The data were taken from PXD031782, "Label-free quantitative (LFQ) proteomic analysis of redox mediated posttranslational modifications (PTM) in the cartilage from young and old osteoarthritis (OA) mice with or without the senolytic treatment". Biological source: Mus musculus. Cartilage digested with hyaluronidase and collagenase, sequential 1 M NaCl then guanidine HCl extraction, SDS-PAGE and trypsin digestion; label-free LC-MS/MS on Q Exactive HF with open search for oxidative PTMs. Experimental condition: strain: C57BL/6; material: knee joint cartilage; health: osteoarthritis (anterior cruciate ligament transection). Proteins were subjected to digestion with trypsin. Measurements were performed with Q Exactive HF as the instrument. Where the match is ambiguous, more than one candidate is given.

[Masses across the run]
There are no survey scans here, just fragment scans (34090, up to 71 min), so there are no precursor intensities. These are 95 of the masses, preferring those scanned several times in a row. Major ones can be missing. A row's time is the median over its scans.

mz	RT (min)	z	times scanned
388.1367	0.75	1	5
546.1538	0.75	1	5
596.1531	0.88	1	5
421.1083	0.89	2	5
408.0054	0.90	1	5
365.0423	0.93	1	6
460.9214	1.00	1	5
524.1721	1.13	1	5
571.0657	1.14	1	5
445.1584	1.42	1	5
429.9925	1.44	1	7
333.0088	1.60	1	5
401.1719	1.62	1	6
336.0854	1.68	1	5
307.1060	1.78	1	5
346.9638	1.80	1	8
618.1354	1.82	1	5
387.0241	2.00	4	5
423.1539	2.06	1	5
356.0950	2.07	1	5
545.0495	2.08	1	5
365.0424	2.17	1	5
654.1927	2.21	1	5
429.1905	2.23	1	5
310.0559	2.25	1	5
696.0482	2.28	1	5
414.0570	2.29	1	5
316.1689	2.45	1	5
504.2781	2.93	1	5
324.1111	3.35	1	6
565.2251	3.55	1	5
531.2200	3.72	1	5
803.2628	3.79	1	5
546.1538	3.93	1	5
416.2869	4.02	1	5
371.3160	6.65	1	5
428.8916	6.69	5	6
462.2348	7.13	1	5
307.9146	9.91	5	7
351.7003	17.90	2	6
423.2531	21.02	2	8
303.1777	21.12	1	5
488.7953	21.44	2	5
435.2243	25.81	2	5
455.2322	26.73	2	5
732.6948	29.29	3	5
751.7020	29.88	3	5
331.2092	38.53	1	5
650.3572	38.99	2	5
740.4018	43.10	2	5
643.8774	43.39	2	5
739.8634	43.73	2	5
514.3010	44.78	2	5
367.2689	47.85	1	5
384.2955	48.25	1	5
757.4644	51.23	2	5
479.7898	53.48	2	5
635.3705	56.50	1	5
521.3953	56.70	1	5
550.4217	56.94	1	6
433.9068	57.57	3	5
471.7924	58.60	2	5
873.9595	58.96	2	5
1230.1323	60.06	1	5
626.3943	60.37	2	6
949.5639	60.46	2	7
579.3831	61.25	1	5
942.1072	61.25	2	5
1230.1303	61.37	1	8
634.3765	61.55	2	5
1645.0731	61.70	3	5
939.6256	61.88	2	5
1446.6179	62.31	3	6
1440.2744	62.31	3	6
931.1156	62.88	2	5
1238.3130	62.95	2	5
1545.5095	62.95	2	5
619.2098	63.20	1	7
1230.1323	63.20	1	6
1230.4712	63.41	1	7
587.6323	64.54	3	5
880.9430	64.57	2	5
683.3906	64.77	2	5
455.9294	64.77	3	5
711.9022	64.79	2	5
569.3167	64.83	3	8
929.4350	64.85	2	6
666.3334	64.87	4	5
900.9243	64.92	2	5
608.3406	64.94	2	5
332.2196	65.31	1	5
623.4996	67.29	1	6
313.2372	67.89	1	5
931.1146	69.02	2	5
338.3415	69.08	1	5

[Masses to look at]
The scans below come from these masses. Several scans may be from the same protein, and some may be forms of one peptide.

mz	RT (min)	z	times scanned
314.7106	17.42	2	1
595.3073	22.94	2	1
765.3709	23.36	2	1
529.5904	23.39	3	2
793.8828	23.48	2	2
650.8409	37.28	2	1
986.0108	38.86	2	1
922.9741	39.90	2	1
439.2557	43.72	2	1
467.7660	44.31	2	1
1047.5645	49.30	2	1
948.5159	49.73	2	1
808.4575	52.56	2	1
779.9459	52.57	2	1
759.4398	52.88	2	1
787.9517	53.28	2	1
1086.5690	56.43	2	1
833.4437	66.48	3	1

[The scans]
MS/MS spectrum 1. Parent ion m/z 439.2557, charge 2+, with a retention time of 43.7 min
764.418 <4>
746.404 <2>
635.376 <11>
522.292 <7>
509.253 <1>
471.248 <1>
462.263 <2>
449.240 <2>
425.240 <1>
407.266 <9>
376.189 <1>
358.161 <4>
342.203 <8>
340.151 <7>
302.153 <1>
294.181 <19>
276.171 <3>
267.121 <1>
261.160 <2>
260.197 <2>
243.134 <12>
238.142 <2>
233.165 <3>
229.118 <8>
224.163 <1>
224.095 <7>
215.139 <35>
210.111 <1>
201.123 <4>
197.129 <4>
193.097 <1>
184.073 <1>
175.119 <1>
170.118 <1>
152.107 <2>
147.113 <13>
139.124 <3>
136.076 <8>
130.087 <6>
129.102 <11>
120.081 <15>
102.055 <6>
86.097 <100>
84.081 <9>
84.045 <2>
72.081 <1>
Rank 1: LEIDLFK
Confidence: 0.99
Assignments: 84.045 imm E-18, 84.081 imm K-17, 86.097 imm L/I, 102.055 imm E, 120.081 imm F, 129.102 y1-18, 130.087 y1-17, 147.113 y1, 201.123 internal-ID-28, 215.139 a2, 229.118 internal-ID, 233.165 internal-LF-28, 243.134 b2, 261.160 internal-LF, 276.171 y2-18, 294.181 y2, 340.151 internal-EID-18, 342.203 internal-IDL, 358.161 internal-EID, 376.189 internal-DLF, 407.266 y3, 471.248 b4, 522.292 y4, 635.376 y5, 746.404 y6-18, 764.418 y6

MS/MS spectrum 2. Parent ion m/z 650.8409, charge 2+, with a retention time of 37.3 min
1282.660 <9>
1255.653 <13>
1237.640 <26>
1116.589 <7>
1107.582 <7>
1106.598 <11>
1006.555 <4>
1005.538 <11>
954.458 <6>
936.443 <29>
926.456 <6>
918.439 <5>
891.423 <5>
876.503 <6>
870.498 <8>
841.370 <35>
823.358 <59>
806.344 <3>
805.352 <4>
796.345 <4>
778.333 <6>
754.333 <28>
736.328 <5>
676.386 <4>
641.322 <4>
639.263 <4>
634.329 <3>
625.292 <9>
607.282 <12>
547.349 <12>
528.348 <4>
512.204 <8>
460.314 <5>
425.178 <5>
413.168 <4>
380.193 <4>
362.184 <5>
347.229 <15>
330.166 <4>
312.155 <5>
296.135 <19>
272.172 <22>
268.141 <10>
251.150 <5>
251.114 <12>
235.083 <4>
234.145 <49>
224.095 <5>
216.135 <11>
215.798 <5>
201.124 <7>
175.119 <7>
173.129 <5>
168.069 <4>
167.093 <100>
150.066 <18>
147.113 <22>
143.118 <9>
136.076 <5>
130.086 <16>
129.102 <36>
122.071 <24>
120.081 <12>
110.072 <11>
Rank 1: [Carbamidomethyl]-HTESLESLLSK
Confidence: 0.65
Not ruled out: H[Carbamidomethyl]TESLESLLSK - 0.25
The site of the modification is ambiguous.
Assignments under the best match: 110.072 imm H, 129.102 y1-18, 130.086 y1-17, 147.113 y1, 167.093 a1, 173.129 internal-SL-28, 201.124 internal-SL, 216.135 y2-18, 234.145 y2, 268.141 a2, 296.135 b2, 312.155 internal-ESL-18, 330.166 internal-ESL, 347.229 y3, 425.178 b3, 460.314 y4, 512.204 b4, 547.349 y5, 607.282 b5-18, 625.292 b5, 676.386 y6, 736.328 b6-18, 754.333 b6, 823.358 b7-18, 841.370 b7, 876.503 y8, 926.456 a8, 936.443 b8-18, 954.458 b8, 1005.538 y9, 1106.598 y10

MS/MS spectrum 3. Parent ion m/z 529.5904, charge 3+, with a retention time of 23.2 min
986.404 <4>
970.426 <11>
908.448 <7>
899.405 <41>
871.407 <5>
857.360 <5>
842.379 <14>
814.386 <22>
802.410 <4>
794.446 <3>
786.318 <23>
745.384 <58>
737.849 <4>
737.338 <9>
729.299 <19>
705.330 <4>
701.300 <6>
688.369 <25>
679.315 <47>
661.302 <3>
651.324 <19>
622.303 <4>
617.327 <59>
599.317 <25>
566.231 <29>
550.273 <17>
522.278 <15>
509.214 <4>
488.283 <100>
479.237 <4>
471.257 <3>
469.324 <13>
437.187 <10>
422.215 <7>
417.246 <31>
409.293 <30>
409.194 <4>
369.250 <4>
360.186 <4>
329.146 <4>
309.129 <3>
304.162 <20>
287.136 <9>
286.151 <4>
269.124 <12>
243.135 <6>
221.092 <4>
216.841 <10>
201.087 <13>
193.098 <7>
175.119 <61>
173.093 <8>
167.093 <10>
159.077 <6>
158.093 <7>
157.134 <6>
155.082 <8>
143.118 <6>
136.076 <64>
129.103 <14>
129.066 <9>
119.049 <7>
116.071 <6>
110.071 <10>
Rank 1: IGGH[Carbamidomethyl]GAEYGAEALER
Confidence: 0.50
Not ruled out: [Carbamidomethyl]-IGGHGAEYGAEALER - 0.25
The site of the modification is ambiguous.
Assignments under the best match: 110.071 imm H, 129.066 internal-GA, 136.076 imm Y, 143.118 a2, 158.093 y1-17, 173.093 internal-AE-28, 175.119 y1, 193.098 internal-YG-28, 201.087 internal-AE, 221.092 internal-YG, 243.135 internal-LE, 286.151 y2-18, 287.136 y2-17, 304.162 y2, 309.129 internal-GGH[Carbamidomethyl], 329.146 internal-GAEA, 417.246 y3, 422.215 b4, 471.257 y4-17, 479.237 b5, 488.283 y4, 522.278 a6, 550.273 b6, 599.317 y5-18, 617.327 y5, 651.324 a7, 661.302 b7-18, 679.315 b7, 688.369 y6, 737.338 y14^2, 745.384 y7, 814.386 a8, 842.379 b8, 871.407 a9, 899.405 b9, 908.448 y8

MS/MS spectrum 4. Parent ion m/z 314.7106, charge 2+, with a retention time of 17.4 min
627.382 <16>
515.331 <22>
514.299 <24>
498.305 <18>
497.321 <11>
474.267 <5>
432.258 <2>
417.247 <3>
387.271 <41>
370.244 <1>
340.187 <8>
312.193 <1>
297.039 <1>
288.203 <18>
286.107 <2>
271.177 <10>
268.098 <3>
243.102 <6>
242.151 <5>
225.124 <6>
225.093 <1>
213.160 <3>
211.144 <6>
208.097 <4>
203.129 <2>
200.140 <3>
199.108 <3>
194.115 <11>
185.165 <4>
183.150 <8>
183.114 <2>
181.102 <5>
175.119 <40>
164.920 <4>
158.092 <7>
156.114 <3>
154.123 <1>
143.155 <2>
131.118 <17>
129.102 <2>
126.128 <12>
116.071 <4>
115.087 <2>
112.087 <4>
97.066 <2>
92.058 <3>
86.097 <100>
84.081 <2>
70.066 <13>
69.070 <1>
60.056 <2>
Rank 1: unidentified

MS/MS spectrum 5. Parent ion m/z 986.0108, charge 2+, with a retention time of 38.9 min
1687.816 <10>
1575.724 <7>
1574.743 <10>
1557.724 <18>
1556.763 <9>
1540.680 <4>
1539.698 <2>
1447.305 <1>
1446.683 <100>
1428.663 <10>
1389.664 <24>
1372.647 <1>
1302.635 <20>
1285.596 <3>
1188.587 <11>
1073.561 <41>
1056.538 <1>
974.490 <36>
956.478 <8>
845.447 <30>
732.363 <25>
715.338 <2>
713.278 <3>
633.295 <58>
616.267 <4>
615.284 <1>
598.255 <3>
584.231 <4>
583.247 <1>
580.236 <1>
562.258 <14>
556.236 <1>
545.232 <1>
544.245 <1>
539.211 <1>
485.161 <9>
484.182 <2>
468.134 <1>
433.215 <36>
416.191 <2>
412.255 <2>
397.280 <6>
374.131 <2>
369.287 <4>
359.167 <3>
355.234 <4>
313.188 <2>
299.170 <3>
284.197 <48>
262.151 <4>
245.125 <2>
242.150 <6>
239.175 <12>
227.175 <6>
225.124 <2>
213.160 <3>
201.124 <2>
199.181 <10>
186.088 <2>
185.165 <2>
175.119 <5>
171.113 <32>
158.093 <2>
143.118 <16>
Rank 1: AVLLQGSNDVELVAEGNSR
Confidence: 0.99
Assignments: 143.118 a2, 158.093 y1-17, 171.113 b2, 175.119 y1, 185.165 internal-VL-28, 186.088 internal-QG, 199.181 internal-LL-28, 213.160 internal-VL, 227.175 internal-LL, 242.150 internal-LQ, 245.125 y2-17, 262.151 y2, 284.197 b3, 299.170 internal-LQG, 355.234 internal-LLQ, 359.167 y3-17, 369.287 a4, 374.131 internal-GSND, 397.280 b4, 412.255 internal-LLQG, 416.191 y4-17, 433.215 y4, 544.245 y5-18, 545.232 y5-17, 562.258 y5, 615.284 y6-18, 616.267 y6-17, 633.295 y6, 715.338 y7-17, 732.363 y7, 845.447 y8, 956.478 y9-18, 974.490 y9, 1056.538 y10-17, 1073.561 y10, 1188.587 y11, 1285.596 y12-17, 1302.635 y12, 1372.647 y13-17, 1389.664 y13, 1428.663 y14-18, 1446.683 y14, 1557.724 y15-17, 1574.743 y15, 1687.816 y16

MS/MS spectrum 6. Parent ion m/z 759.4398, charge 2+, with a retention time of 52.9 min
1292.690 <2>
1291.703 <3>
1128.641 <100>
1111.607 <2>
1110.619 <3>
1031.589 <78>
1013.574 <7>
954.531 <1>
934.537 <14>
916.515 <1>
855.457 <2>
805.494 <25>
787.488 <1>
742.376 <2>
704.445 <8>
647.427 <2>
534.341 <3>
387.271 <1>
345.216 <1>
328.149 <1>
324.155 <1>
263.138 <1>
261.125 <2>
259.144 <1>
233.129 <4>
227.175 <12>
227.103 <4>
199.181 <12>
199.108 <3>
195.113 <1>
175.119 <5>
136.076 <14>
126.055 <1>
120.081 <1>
Rank 1: LLYPPETGLFLVR
Confidence: 0.99
Assignments: 120.081 imm F, 136.076 imm Y, 175.119 y1, 195.113 internal-PP, 199.108 internal-PE-28, 199.181 a2, 227.103 internal-PE, 227.175 b2, 233.129 internal-YP-28, 261.125 internal-YP, 324.155 internal-PPE, 328.149 internal-PET, 387.271 y3, 534.341 y4, 647.427 y5, 704.445 y6, 787.488 y7-18, 805.494 y7, 934.537 y8, 1013.574 y9-18, 1031.589 y9, 1111.607 y10-17, 1128.641 y10, 1291.703 y11

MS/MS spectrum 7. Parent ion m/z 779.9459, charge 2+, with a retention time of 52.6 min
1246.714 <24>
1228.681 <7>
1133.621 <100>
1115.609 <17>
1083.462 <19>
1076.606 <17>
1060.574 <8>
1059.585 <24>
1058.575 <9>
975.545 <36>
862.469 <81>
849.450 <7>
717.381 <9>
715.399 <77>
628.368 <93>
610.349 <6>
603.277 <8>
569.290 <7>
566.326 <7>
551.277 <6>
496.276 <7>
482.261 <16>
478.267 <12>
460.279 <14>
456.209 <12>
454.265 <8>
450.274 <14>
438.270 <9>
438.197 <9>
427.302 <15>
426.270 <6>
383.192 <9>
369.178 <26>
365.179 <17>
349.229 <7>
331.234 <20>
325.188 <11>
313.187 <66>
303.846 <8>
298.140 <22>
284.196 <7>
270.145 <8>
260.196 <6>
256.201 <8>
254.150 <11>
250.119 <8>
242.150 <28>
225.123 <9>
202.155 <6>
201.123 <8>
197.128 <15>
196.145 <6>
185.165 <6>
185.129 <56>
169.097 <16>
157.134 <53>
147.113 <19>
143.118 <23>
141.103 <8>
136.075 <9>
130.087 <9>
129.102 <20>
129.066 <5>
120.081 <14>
Rank 1: ALQLGTLFSPAEALK
Confidence: 0.99
Assignments: 120.081 imm F, 129.102 y1-18, 130.087 y1-17, 141.103 internal-PA-28, 147.113 y1, 157.134 a2, 169.097 internal-PA, 185.129 b2, 242.150 internal-LQ, 260.196 y2, 298.140 internal-PAE, 313.187 b3, 331.234 y3, 369.178 internal-PAEA, 426.270 b4, 460.279 y4, 482.261 internal-PAEAL, 566.326 b6-18, 628.368 y6, 715.399 y7, 862.469 y8, 975.545 y9, 1059.585 y10-17, 1076.606 y10, 1115.609 y11-18, 1133.621 y11, 1246.714 y12

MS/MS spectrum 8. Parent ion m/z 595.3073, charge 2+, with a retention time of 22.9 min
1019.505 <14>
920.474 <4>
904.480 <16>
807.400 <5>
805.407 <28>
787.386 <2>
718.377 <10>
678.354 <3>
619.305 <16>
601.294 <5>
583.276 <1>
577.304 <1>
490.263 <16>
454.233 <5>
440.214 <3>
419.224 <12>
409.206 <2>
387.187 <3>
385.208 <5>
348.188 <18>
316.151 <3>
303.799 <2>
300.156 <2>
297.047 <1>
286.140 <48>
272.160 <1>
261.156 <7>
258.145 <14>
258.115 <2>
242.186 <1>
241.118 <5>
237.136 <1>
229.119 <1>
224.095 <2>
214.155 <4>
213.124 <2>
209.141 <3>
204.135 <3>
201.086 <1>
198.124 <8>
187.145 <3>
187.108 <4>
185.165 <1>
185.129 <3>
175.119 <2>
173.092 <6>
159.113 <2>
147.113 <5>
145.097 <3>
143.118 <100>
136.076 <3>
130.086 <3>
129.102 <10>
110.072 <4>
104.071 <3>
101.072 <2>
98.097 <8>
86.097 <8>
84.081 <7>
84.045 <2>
Rank 1: [Carbamidomethyl]-IDVSVEAASGGK
Confidence: 0.85
Assignments: 84.045 imm E-18, 84.081 imm K-17, 86.097 imm L/I, 129.102 y1-18, 130.086 y1-17, 143.118 a1, 147.113 y1, 173.092 internal-EA-28, 187.108 y2-17, 201.086 internal-EA, 204.135 y2, 229.119 internal-VE, 258.145 a2, 261.156 y3, 286.140 b2, 300.156 internal-VEA, 316.151 internal-SVE, 348.188 y4, 385.208 b3, 387.187 internal-SVEA, 419.224 y5, 454.233 b4-18, 490.263 y6, 601.294 y7-18, 619.305 y7, 718.377 y8, 805.407 y9, 904.480 y10, 1019.505 y11

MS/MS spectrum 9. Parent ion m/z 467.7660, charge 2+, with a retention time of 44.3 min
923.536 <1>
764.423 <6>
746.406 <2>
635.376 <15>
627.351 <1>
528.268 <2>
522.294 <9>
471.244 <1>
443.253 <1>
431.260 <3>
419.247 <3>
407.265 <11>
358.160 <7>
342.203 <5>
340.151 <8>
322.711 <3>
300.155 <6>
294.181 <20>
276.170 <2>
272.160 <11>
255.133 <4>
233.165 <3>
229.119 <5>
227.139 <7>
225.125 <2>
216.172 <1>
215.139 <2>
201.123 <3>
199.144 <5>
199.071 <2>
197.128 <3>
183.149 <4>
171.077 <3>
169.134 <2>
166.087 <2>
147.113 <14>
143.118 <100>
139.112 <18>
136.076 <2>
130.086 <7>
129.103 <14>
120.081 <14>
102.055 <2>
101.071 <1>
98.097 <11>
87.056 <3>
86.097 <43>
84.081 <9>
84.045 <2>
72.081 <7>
Compared with scan 1, the neutral mass is about 57.02 Da heavier. The peaks in common include scan 1's y1, y2, y3, y4, y5 and y6. Shifted by that mass: that scan's b2 to 300.155, b4 to 528.268.
Rank 1: [Carbamidomethyl]-LEIDLFK
Confidence: 0.90
Assignments: 84.045 imm E-18, 84.081 imm K-17, 86.097 imm L/I, 102.055 imm E, 120.081 imm F, 129.103 y1-18, 130.086 y1-17, 143.118 a1, 147.113 y1, 201.123 internal-ID-28, 229.119 internal-ID, 272.160 a2, 276.170 y2-18, 294.181 y2, 300.155 b2, 340.151 internal-EID-18, 342.203 internal-IDL, 358.160 internal-EID, 407.265 y3, 471.244 internal-EIDL, 522.294 y4, 528.268 b4, 635.376 y5, 746.406 y6-18, 764.423 y6

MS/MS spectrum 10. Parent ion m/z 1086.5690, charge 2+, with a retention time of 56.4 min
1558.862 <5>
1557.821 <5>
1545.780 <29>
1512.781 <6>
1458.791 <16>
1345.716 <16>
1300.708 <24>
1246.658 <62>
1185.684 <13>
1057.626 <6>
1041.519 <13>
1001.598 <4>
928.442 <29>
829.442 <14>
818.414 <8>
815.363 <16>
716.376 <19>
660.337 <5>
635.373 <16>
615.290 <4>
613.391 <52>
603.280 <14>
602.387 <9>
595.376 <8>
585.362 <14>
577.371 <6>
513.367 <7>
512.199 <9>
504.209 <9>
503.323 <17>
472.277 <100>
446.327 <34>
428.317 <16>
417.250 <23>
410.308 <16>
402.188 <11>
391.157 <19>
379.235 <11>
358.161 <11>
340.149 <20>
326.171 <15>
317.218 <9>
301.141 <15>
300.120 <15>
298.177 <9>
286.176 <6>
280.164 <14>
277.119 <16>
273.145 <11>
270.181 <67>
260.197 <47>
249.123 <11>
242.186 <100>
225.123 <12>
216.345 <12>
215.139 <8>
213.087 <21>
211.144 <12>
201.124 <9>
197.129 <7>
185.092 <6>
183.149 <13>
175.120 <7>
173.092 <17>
Rank 1: [Carbamidomethyl]-IVFENPDPSDGFVLIPDLK
Confidence: 0.40
Assignments: 242.186 a2, 260.197 y2, 270.181 b2, 300.120 internal-DPS, 326.171 internal-IPD, 417.250 b3, 472.277 y4, 504.209 internal-PSDGF, 512.199 internal-PDPSD, 585.362 y5, 603.280 internal-PSDGFV, 660.337 b5, 1001.598 y9, 1300.708 y12, 1512.781 y14

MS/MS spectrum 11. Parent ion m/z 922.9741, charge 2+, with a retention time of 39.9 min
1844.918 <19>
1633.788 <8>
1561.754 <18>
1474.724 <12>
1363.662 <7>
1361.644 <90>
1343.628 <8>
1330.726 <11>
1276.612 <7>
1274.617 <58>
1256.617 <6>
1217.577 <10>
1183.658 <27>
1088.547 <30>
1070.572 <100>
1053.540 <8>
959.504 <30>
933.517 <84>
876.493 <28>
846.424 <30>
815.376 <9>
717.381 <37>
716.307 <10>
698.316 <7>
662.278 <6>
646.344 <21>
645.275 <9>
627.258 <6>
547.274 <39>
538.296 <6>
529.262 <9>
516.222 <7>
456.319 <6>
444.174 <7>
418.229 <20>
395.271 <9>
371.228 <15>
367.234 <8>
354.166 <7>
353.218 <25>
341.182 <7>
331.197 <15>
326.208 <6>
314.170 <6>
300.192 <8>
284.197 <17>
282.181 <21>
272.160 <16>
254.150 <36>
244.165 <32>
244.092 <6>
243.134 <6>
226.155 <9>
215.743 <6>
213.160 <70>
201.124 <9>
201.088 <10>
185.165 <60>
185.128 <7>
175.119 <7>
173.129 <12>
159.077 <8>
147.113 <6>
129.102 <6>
Rank 1: AEQDAFIHGPQLSYLR
Confidence: 0.90
Assignments: 175.119 y1, 201.088 b2, 444.174 b4, 538.296 y4, 662.278 b6, 876.493 y7, 933.517 y8, 1053.540 y9-17, 1070.572 y9, 1183.658 y10, 1330.726 y11, 1844.918 precursor

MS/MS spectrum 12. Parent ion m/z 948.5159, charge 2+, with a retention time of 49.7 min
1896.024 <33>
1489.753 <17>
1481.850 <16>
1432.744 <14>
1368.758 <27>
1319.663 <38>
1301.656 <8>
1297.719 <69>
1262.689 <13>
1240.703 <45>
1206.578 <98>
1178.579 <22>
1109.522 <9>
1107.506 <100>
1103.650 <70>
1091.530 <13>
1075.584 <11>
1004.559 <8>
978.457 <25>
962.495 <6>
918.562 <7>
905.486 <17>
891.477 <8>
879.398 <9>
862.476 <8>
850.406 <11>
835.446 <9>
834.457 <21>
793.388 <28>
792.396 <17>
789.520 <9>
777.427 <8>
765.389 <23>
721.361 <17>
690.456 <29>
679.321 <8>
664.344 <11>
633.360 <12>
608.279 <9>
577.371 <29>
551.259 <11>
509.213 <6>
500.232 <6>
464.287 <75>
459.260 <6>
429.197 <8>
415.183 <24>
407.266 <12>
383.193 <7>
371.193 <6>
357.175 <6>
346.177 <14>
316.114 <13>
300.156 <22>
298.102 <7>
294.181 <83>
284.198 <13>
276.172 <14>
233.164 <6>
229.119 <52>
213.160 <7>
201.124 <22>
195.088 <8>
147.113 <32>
Rank 1: VEADLAGHGQEVLIGLFK
Confidence: 0.99
Assignments: 147.113 y1, 195.088 internal-GH, 201.124 a2, 213.160 internal-VL, 229.119 b2, 276.172 y2-18, 284.198 internal-LIG, 294.181 y2, 298.102 internal-EAD-18, 300.156 b3, 316.114 internal-EAD, 357.175 internal-QEV, 371.193 internal-ADLA, 407.266 y3, 415.183 b4, 429.197 internal-EADL, 464.287 y4, 577.371 y5, 690.456 y6, 765.389 a8, 789.520 y7, 793.388 b8, 834.457 y16^2, 850.406 b9, 918.562 y8, 978.457 b10, 1103.650 y10, 1107.506 b11, 1178.579 a12, 1206.578 b12, 1240.703 y11, 1297.719 y12, 1301.656 b13-18, 1319.663 b13, 1368.758 y13, 1432.744 b14, 1481.850 y14, 1489.753 b15, 1896.024 precursor

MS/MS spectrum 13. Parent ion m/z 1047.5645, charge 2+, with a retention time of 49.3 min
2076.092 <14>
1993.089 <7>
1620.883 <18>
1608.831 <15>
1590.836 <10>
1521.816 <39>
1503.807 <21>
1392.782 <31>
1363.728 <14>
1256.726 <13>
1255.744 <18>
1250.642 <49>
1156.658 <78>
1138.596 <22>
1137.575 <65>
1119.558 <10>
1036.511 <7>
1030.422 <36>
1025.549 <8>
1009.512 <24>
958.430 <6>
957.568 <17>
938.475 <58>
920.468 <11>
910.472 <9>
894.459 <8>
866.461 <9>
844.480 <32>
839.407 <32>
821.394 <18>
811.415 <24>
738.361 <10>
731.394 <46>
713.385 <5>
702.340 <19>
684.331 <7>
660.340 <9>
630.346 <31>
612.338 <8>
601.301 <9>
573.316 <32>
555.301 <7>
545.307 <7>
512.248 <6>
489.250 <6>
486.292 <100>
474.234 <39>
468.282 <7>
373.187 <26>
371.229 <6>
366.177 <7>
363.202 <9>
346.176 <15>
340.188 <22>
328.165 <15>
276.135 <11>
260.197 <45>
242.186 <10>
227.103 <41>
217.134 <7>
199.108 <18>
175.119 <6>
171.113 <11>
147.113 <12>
Rank 1: TPFQVEHVAQLLTGSPELK
Confidence: 0.99
Assignments: 147.113 y1, 171.113 a2, 199.108 b2, 227.103 internal-PE, 242.186 y2-18, 260.197 y2, 276.135 internal-FQ, 328.165 b3-18, 340.188 internal-PEL, 346.176 b3, 366.177 internal-VEH, 371.229 y3-18, 373.187 internal-PFQ, 468.282 y4-18, 474.234 b4, 486.292 y4, 555.301 b5-18, 573.316 y5, 601.301 internal-PFQVE, 612.338 y6-18, 630.346 y6, 684.331 b6-18, 702.340 b6, 713.385 y7-18, 731.394 y7, 738.361 internal-PFQVEH, 811.415 a7, 821.394 b7-18, 839.407 b7, 844.480 y8, 866.461 y16-17^2, 910.472 a8, 920.468 b8-18, 938.475 b8, 957.568 y9, 1009.512 b9, 1119.558 b10-18, 1137.575 b10, 1156.658 y11, 1250.642 b11, 1255.744 y12, 1363.728 b12, 1392.782 y13, 1503.807 b14-18, 1521.816 b14, 1590.836 b15-18, 1608.831 b15, 1620.883 y15, 1993.089 y18

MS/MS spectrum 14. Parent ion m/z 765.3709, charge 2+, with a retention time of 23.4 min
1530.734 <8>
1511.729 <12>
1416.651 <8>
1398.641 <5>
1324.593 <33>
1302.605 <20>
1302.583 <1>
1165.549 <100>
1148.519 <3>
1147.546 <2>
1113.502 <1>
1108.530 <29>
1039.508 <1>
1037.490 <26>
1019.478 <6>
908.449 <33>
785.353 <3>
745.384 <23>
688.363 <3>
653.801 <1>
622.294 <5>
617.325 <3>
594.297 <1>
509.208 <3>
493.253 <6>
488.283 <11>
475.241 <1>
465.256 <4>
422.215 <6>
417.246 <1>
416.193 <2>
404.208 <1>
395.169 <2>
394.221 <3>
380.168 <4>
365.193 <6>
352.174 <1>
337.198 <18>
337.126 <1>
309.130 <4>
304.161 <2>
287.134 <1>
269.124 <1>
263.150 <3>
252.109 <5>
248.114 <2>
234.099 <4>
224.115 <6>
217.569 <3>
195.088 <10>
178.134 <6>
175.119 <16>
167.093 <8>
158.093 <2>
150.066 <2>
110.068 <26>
Rank 1: IGGHGAEYGAEALER
Confidence: 0.99
Assignments: 158.093 y1-17, 167.093 internal-GH-28, 175.119 y1, 195.088 internal-GH, 252.109 internal-GGH, 287.134 y2-17, 304.161 y2, 309.130 internal-GGHG, 337.198 a4, 365.193 b4, 394.221 a5, 395.169 internal-HGAE, 404.208 b5-18, 417.246 y3, 422.215 b5, 465.256 a6, 475.241 b6-18, 488.283 y4, 493.253 b6, 594.297 a7, 617.325 y5, 622.294 b7, 688.363 y6, 745.384 y7, 785.353 b8, 908.449 y8, 1019.478 y9-18, 1037.490 y9, 1108.530 y10, 1113.502 b12, 1147.546 y11-18, 1148.519 y11-17, 1165.549 y11, 1302.605 y12, 1398.641 y14-18, 1416.651 y14

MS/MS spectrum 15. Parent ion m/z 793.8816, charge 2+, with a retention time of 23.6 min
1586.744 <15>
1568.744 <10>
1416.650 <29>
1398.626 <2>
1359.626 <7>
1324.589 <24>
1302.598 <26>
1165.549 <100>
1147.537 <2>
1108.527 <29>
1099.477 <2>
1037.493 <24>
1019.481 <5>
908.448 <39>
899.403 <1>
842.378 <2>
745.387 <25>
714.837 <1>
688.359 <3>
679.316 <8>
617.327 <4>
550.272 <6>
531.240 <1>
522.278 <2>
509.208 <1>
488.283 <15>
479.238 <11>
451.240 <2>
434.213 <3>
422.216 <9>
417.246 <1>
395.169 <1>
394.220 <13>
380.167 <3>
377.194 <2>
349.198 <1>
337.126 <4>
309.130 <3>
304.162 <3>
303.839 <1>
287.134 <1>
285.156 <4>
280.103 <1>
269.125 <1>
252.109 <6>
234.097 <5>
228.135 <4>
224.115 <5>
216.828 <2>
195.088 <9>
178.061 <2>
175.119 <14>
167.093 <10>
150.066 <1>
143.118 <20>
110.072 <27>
Against scan 14, the neutral mass is about 57.02 Da heavier. Recurring here: scan 14's y6, y7, y8, y9, y10, y11, y12 and y14. Shifted by that mass: scan 14's b4 to 422.216, b5 to 479.238, b6 to 550.272, b7 to 679.316, b8 to 842.378.
Rank 1: [Carbamidomethyl]-IGGHGAEYGAEALER
Confidence: 0.90
Assignments: 110.072 imm H, 143.118 a1, 167.093 internal-GH-28, 175.119 y1, 195.088 internal-GH, 228.135 b2, 252.109 internal-GGH, 285.156 b3, 287.134 y2-17, 304.162 y2, 309.130 internal-GGHG, 394.220 a4, 395.169 internal-HGAE, 417.246 y3, 422.216 b4, 451.240 a5, 479.238 b5, 488.283 y4, 522.278 a6, 550.272 b6, 617.327 y5, 679.316 b7, 688.359 y6, 745.387 y7, 842.378 b8, 899.403 b9, 908.448 y8, 1019.481 y9-18, 1037.493 y9, 1099.477 b11, 1108.527 y10, 1147.537 y11-18, 1165.549 y11, 1302.598 y12, 1359.626 y13, 1398.626 y14-18, 1416.650 y14

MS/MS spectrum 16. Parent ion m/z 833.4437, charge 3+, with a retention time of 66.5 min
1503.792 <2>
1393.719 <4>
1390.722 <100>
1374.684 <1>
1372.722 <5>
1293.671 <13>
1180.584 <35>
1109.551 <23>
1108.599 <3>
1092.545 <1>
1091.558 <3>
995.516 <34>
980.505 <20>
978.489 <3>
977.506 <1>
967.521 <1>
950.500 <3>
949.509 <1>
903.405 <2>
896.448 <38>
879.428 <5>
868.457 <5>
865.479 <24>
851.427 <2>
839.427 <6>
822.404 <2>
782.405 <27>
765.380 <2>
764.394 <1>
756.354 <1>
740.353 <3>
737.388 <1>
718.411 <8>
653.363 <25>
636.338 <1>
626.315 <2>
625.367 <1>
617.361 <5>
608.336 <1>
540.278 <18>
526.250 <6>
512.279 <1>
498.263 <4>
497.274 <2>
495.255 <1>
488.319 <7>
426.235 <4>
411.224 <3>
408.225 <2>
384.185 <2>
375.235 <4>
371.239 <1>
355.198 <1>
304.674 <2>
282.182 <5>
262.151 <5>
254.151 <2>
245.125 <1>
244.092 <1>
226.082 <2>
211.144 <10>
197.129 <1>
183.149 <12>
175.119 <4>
Rank 1: [Carbamidomethyl]-VPTANLENVLPLAEDFTEILSR
Confidence: 0.70
Assignments: 175.119 y1, 183.149 internal-LP-28, 211.144 internal-LP, 226.082 internal-EN-18, 244.092 internal-EN, 245.125 y2-17, 254.151 b2, 262.151 y2, 282.182 internal-PLA, 355.198 b3, 375.235 y3, 384.185 internal-PTAN, 408.225 b4-18, 411.224 internal-PLAE, 426.235 b4, 488.319 y4, 497.274 internal-PTANL, 526.250 internal-PLAED, 540.278 b5, 617.361 y5, 625.367 a6, 626.315 internal-PTANLE, 636.338 b6-17, 653.363 b6, 718.411 y6, 764.394 b7-18, 765.380 b7-17, 782.405 b7, 865.479 y7, 868.457 a8, 879.428 b8-17, 896.448 b8, 967.521 a9, 977.506 b9-18, 978.489 b9-17, 980.505 y8, 995.516 b9, 1108.599 b10, 1109.551 y9, 1180.584 y10, 1293.671 y11, 1390.722 y12

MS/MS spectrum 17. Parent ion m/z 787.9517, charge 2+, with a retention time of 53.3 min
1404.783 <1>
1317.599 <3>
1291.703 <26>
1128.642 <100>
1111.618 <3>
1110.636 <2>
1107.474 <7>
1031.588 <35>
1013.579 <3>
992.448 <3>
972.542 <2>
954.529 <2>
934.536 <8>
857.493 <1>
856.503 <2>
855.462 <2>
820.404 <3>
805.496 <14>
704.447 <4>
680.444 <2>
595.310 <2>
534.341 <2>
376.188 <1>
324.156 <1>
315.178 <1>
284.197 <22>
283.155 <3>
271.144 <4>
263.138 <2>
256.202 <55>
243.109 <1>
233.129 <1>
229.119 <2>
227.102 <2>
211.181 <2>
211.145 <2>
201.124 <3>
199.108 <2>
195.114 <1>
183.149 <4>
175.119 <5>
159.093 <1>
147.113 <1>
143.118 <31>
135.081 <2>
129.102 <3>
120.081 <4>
Compared with scan 6, the neutral mass is about 57.02 Da heavier. Shared peaks include scan 6's y1, y4, y6, y7, y8, y9, y10 and y11. Moved by the same mass: scan 6's b2 to 284.197.
Rank 1: [Carbamidomethyl]-LLYPPETGLFLVR
Confidence: 0.85
Assignments: 120.081 imm F, 143.118 a1, 175.119 y1, 195.114 internal-PP, 199.108 internal-PE-28, 227.102 internal-PE, 256.202 a2, 284.197 b2, 324.156 internal-PPE, 534.341 y4, 595.310 internal-PPETGL, 704.447 y6, 805.496 y7, 934.536 y8, 1013.579 y9-18, 1031.588 y9, 1110.636 y10-18, 1111.618 y10-17, 1128.642 y10, 1291.703 y11, 1404.783 y12

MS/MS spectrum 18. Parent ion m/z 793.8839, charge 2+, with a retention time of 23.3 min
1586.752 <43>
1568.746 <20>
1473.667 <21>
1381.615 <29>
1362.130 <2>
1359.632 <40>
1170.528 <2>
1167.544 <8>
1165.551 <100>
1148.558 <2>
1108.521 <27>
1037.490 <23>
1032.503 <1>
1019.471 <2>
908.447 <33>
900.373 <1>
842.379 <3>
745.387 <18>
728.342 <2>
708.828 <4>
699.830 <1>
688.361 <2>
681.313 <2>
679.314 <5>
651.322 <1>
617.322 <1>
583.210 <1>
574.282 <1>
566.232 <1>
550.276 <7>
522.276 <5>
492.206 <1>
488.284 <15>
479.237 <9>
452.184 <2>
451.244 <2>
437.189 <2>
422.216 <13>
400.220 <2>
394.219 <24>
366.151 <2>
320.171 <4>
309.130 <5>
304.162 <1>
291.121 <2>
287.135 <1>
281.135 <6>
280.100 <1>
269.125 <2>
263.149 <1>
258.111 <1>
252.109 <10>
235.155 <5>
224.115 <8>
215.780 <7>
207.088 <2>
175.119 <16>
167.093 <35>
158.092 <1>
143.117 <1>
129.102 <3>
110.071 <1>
The same precursor as scan 15 and at about the same time. A modification may sit on another residue here, which would move the fragments between the two sites. Shared peaks include that scan's y4, y5, y6, y7, y8, y9, y10 and y11.
Rank 1: IGGH[Carbamidomethyl]GAEYGAEALER
Confidence: 0.50
Not ruled out: [Carbamidomethyl]-IGGHGAEYGAEALER - 0.35
The site of the modification is ambiguous.
Assignments under the best match: 110.071 imm H, 143.117 a2, 158.092 y1-17, 175.119 y1, 224.115 internal-GH[Carbamidomethyl]-28, 252.109 internal-GH[Carbamidomethyl], 287.135 y2-17, 304.162 y2, 309.130 internal-GGH[Carbamidomethyl], 366.151 internal-GGH[Carbamidomethyl]G, 394.219 a4, 400.220 y3-17, 422.216 b4, 451.244 a5, 479.237 b5, 488.284 y4, 522.276 a6, 550.276 b6, 617.322 y5, 651.322 a7, 679.314 b7, 688.361 y6, 699.830 y13-18^2, 708.828 y13^2, 728.342 y14-18^2, 745.387 y7, 842.379 b8, 908.447 y8, 1019.471 y9-18, 1037.490 y9, 1108.521 y10, 1165.551 y11, 1170.528 b12, 1359.632 y12, 1473.667 y14, 1586.752 precursor

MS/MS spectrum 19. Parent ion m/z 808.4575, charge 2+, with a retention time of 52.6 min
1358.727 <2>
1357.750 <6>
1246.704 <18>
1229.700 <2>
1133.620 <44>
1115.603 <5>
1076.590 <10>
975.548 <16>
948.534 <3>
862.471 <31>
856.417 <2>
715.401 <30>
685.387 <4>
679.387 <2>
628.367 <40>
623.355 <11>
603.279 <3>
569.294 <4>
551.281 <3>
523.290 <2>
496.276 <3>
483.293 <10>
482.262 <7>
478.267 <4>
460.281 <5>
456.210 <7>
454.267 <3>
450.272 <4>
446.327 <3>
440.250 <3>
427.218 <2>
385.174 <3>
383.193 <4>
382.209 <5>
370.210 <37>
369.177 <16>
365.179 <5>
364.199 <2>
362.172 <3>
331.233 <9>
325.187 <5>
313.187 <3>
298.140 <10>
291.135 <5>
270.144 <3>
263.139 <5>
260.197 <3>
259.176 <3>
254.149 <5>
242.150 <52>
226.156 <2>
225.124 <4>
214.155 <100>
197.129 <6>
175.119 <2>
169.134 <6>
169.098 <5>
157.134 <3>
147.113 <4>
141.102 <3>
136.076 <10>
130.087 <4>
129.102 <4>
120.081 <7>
Compared with scan 7, the neutral mass is about 57.02 Da heavier. Recurring here: that scan's y4, y6, y7, y8, y9, y10, y11 and y12. Shifted by that mass: scan 7's b2 to 242.150, b3 to 370.210, b4 to 483.293.
Rank 1: [Carbamidomethyl]-ALQLGTLFSPAEALK
Confidence: 0.70
Assignments: 120.081 imm F, 129.102 y1-18, 130.087 y1-17, 141.102 internal-PA-28, 147.113 y1, 169.098 internal-PA, 214.155 a2, 242.150 b2, 260.197 y2, 298.140 internal-PAE, 331.233 y3, 369.177 internal-PAEA, 370.210 b3, 385.174 internal-SPAE, 460.281 y4, 482.262 internal-PAEAL, 483.293 b4, 523.290 b5-17, 623.355 b6-18, 628.367 y6, 715.401 y7, 862.471 y8, 975.548 y9, 1076.590 y10, 1115.603 y11-18, 1133.620 y11, 1246.704 y12, 1357.750 y13-17

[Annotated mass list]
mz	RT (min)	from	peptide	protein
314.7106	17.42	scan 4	unassigned	-
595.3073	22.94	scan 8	[Carbamidomethyl]-IDVSVEAASGGK	Dld
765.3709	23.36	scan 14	IGGHGAEYGAEALER	Hba (or a close relative)
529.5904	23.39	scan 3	IGGH[Carbamidomethyl]GAEYGAEALER (only a guess)	Hba (or a close relative), if the peptide is right
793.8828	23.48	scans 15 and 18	[Carbamidomethyl]-IGGHGAEYGAEALER	Hba (or a close relative)
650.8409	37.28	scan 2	[Carbamidomethyl]-HTESLESLLSK (site uncertain)	Ckap4
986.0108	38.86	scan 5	AVLLQGSNDVELVAEGNSR	Col1a2
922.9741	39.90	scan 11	AEQDAFIHGPQLSYLR	Kera
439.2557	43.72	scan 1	LEIDLFK	Vcam1
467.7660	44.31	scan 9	[Carbamidomethyl]-LEIDLFK	Vcam1
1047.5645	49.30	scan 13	TPFQVEHVAQLLTGSPELK	Dcps
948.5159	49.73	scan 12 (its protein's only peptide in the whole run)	VEADLAGHGQEVLIGLFK	Mb (rests on one peptide)
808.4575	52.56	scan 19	[Carbamidomethyl]-ALQLGTLFSPAEALK (uncertain)	Eci1, if the peptide is right
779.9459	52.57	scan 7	ALQLGTLFSPAEALK	Eci1
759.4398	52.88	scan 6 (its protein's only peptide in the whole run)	LLYPPETGLFLVR	Csk (rests on one peptide)
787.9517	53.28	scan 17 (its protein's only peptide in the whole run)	[Carbamidomethyl]-LLYPPETGLFLVR	Csk (rests on one peptide)
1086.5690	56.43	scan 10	[Carbamidomethyl]-IVFENPDPSDGFVLIPDLK (only a guess)	Dcps, if the peptide is right
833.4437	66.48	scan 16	[Carbamidomethyl]-VPTANLENVLPLAEDFTEILSR (uncertain)	Gc, if the peptide is right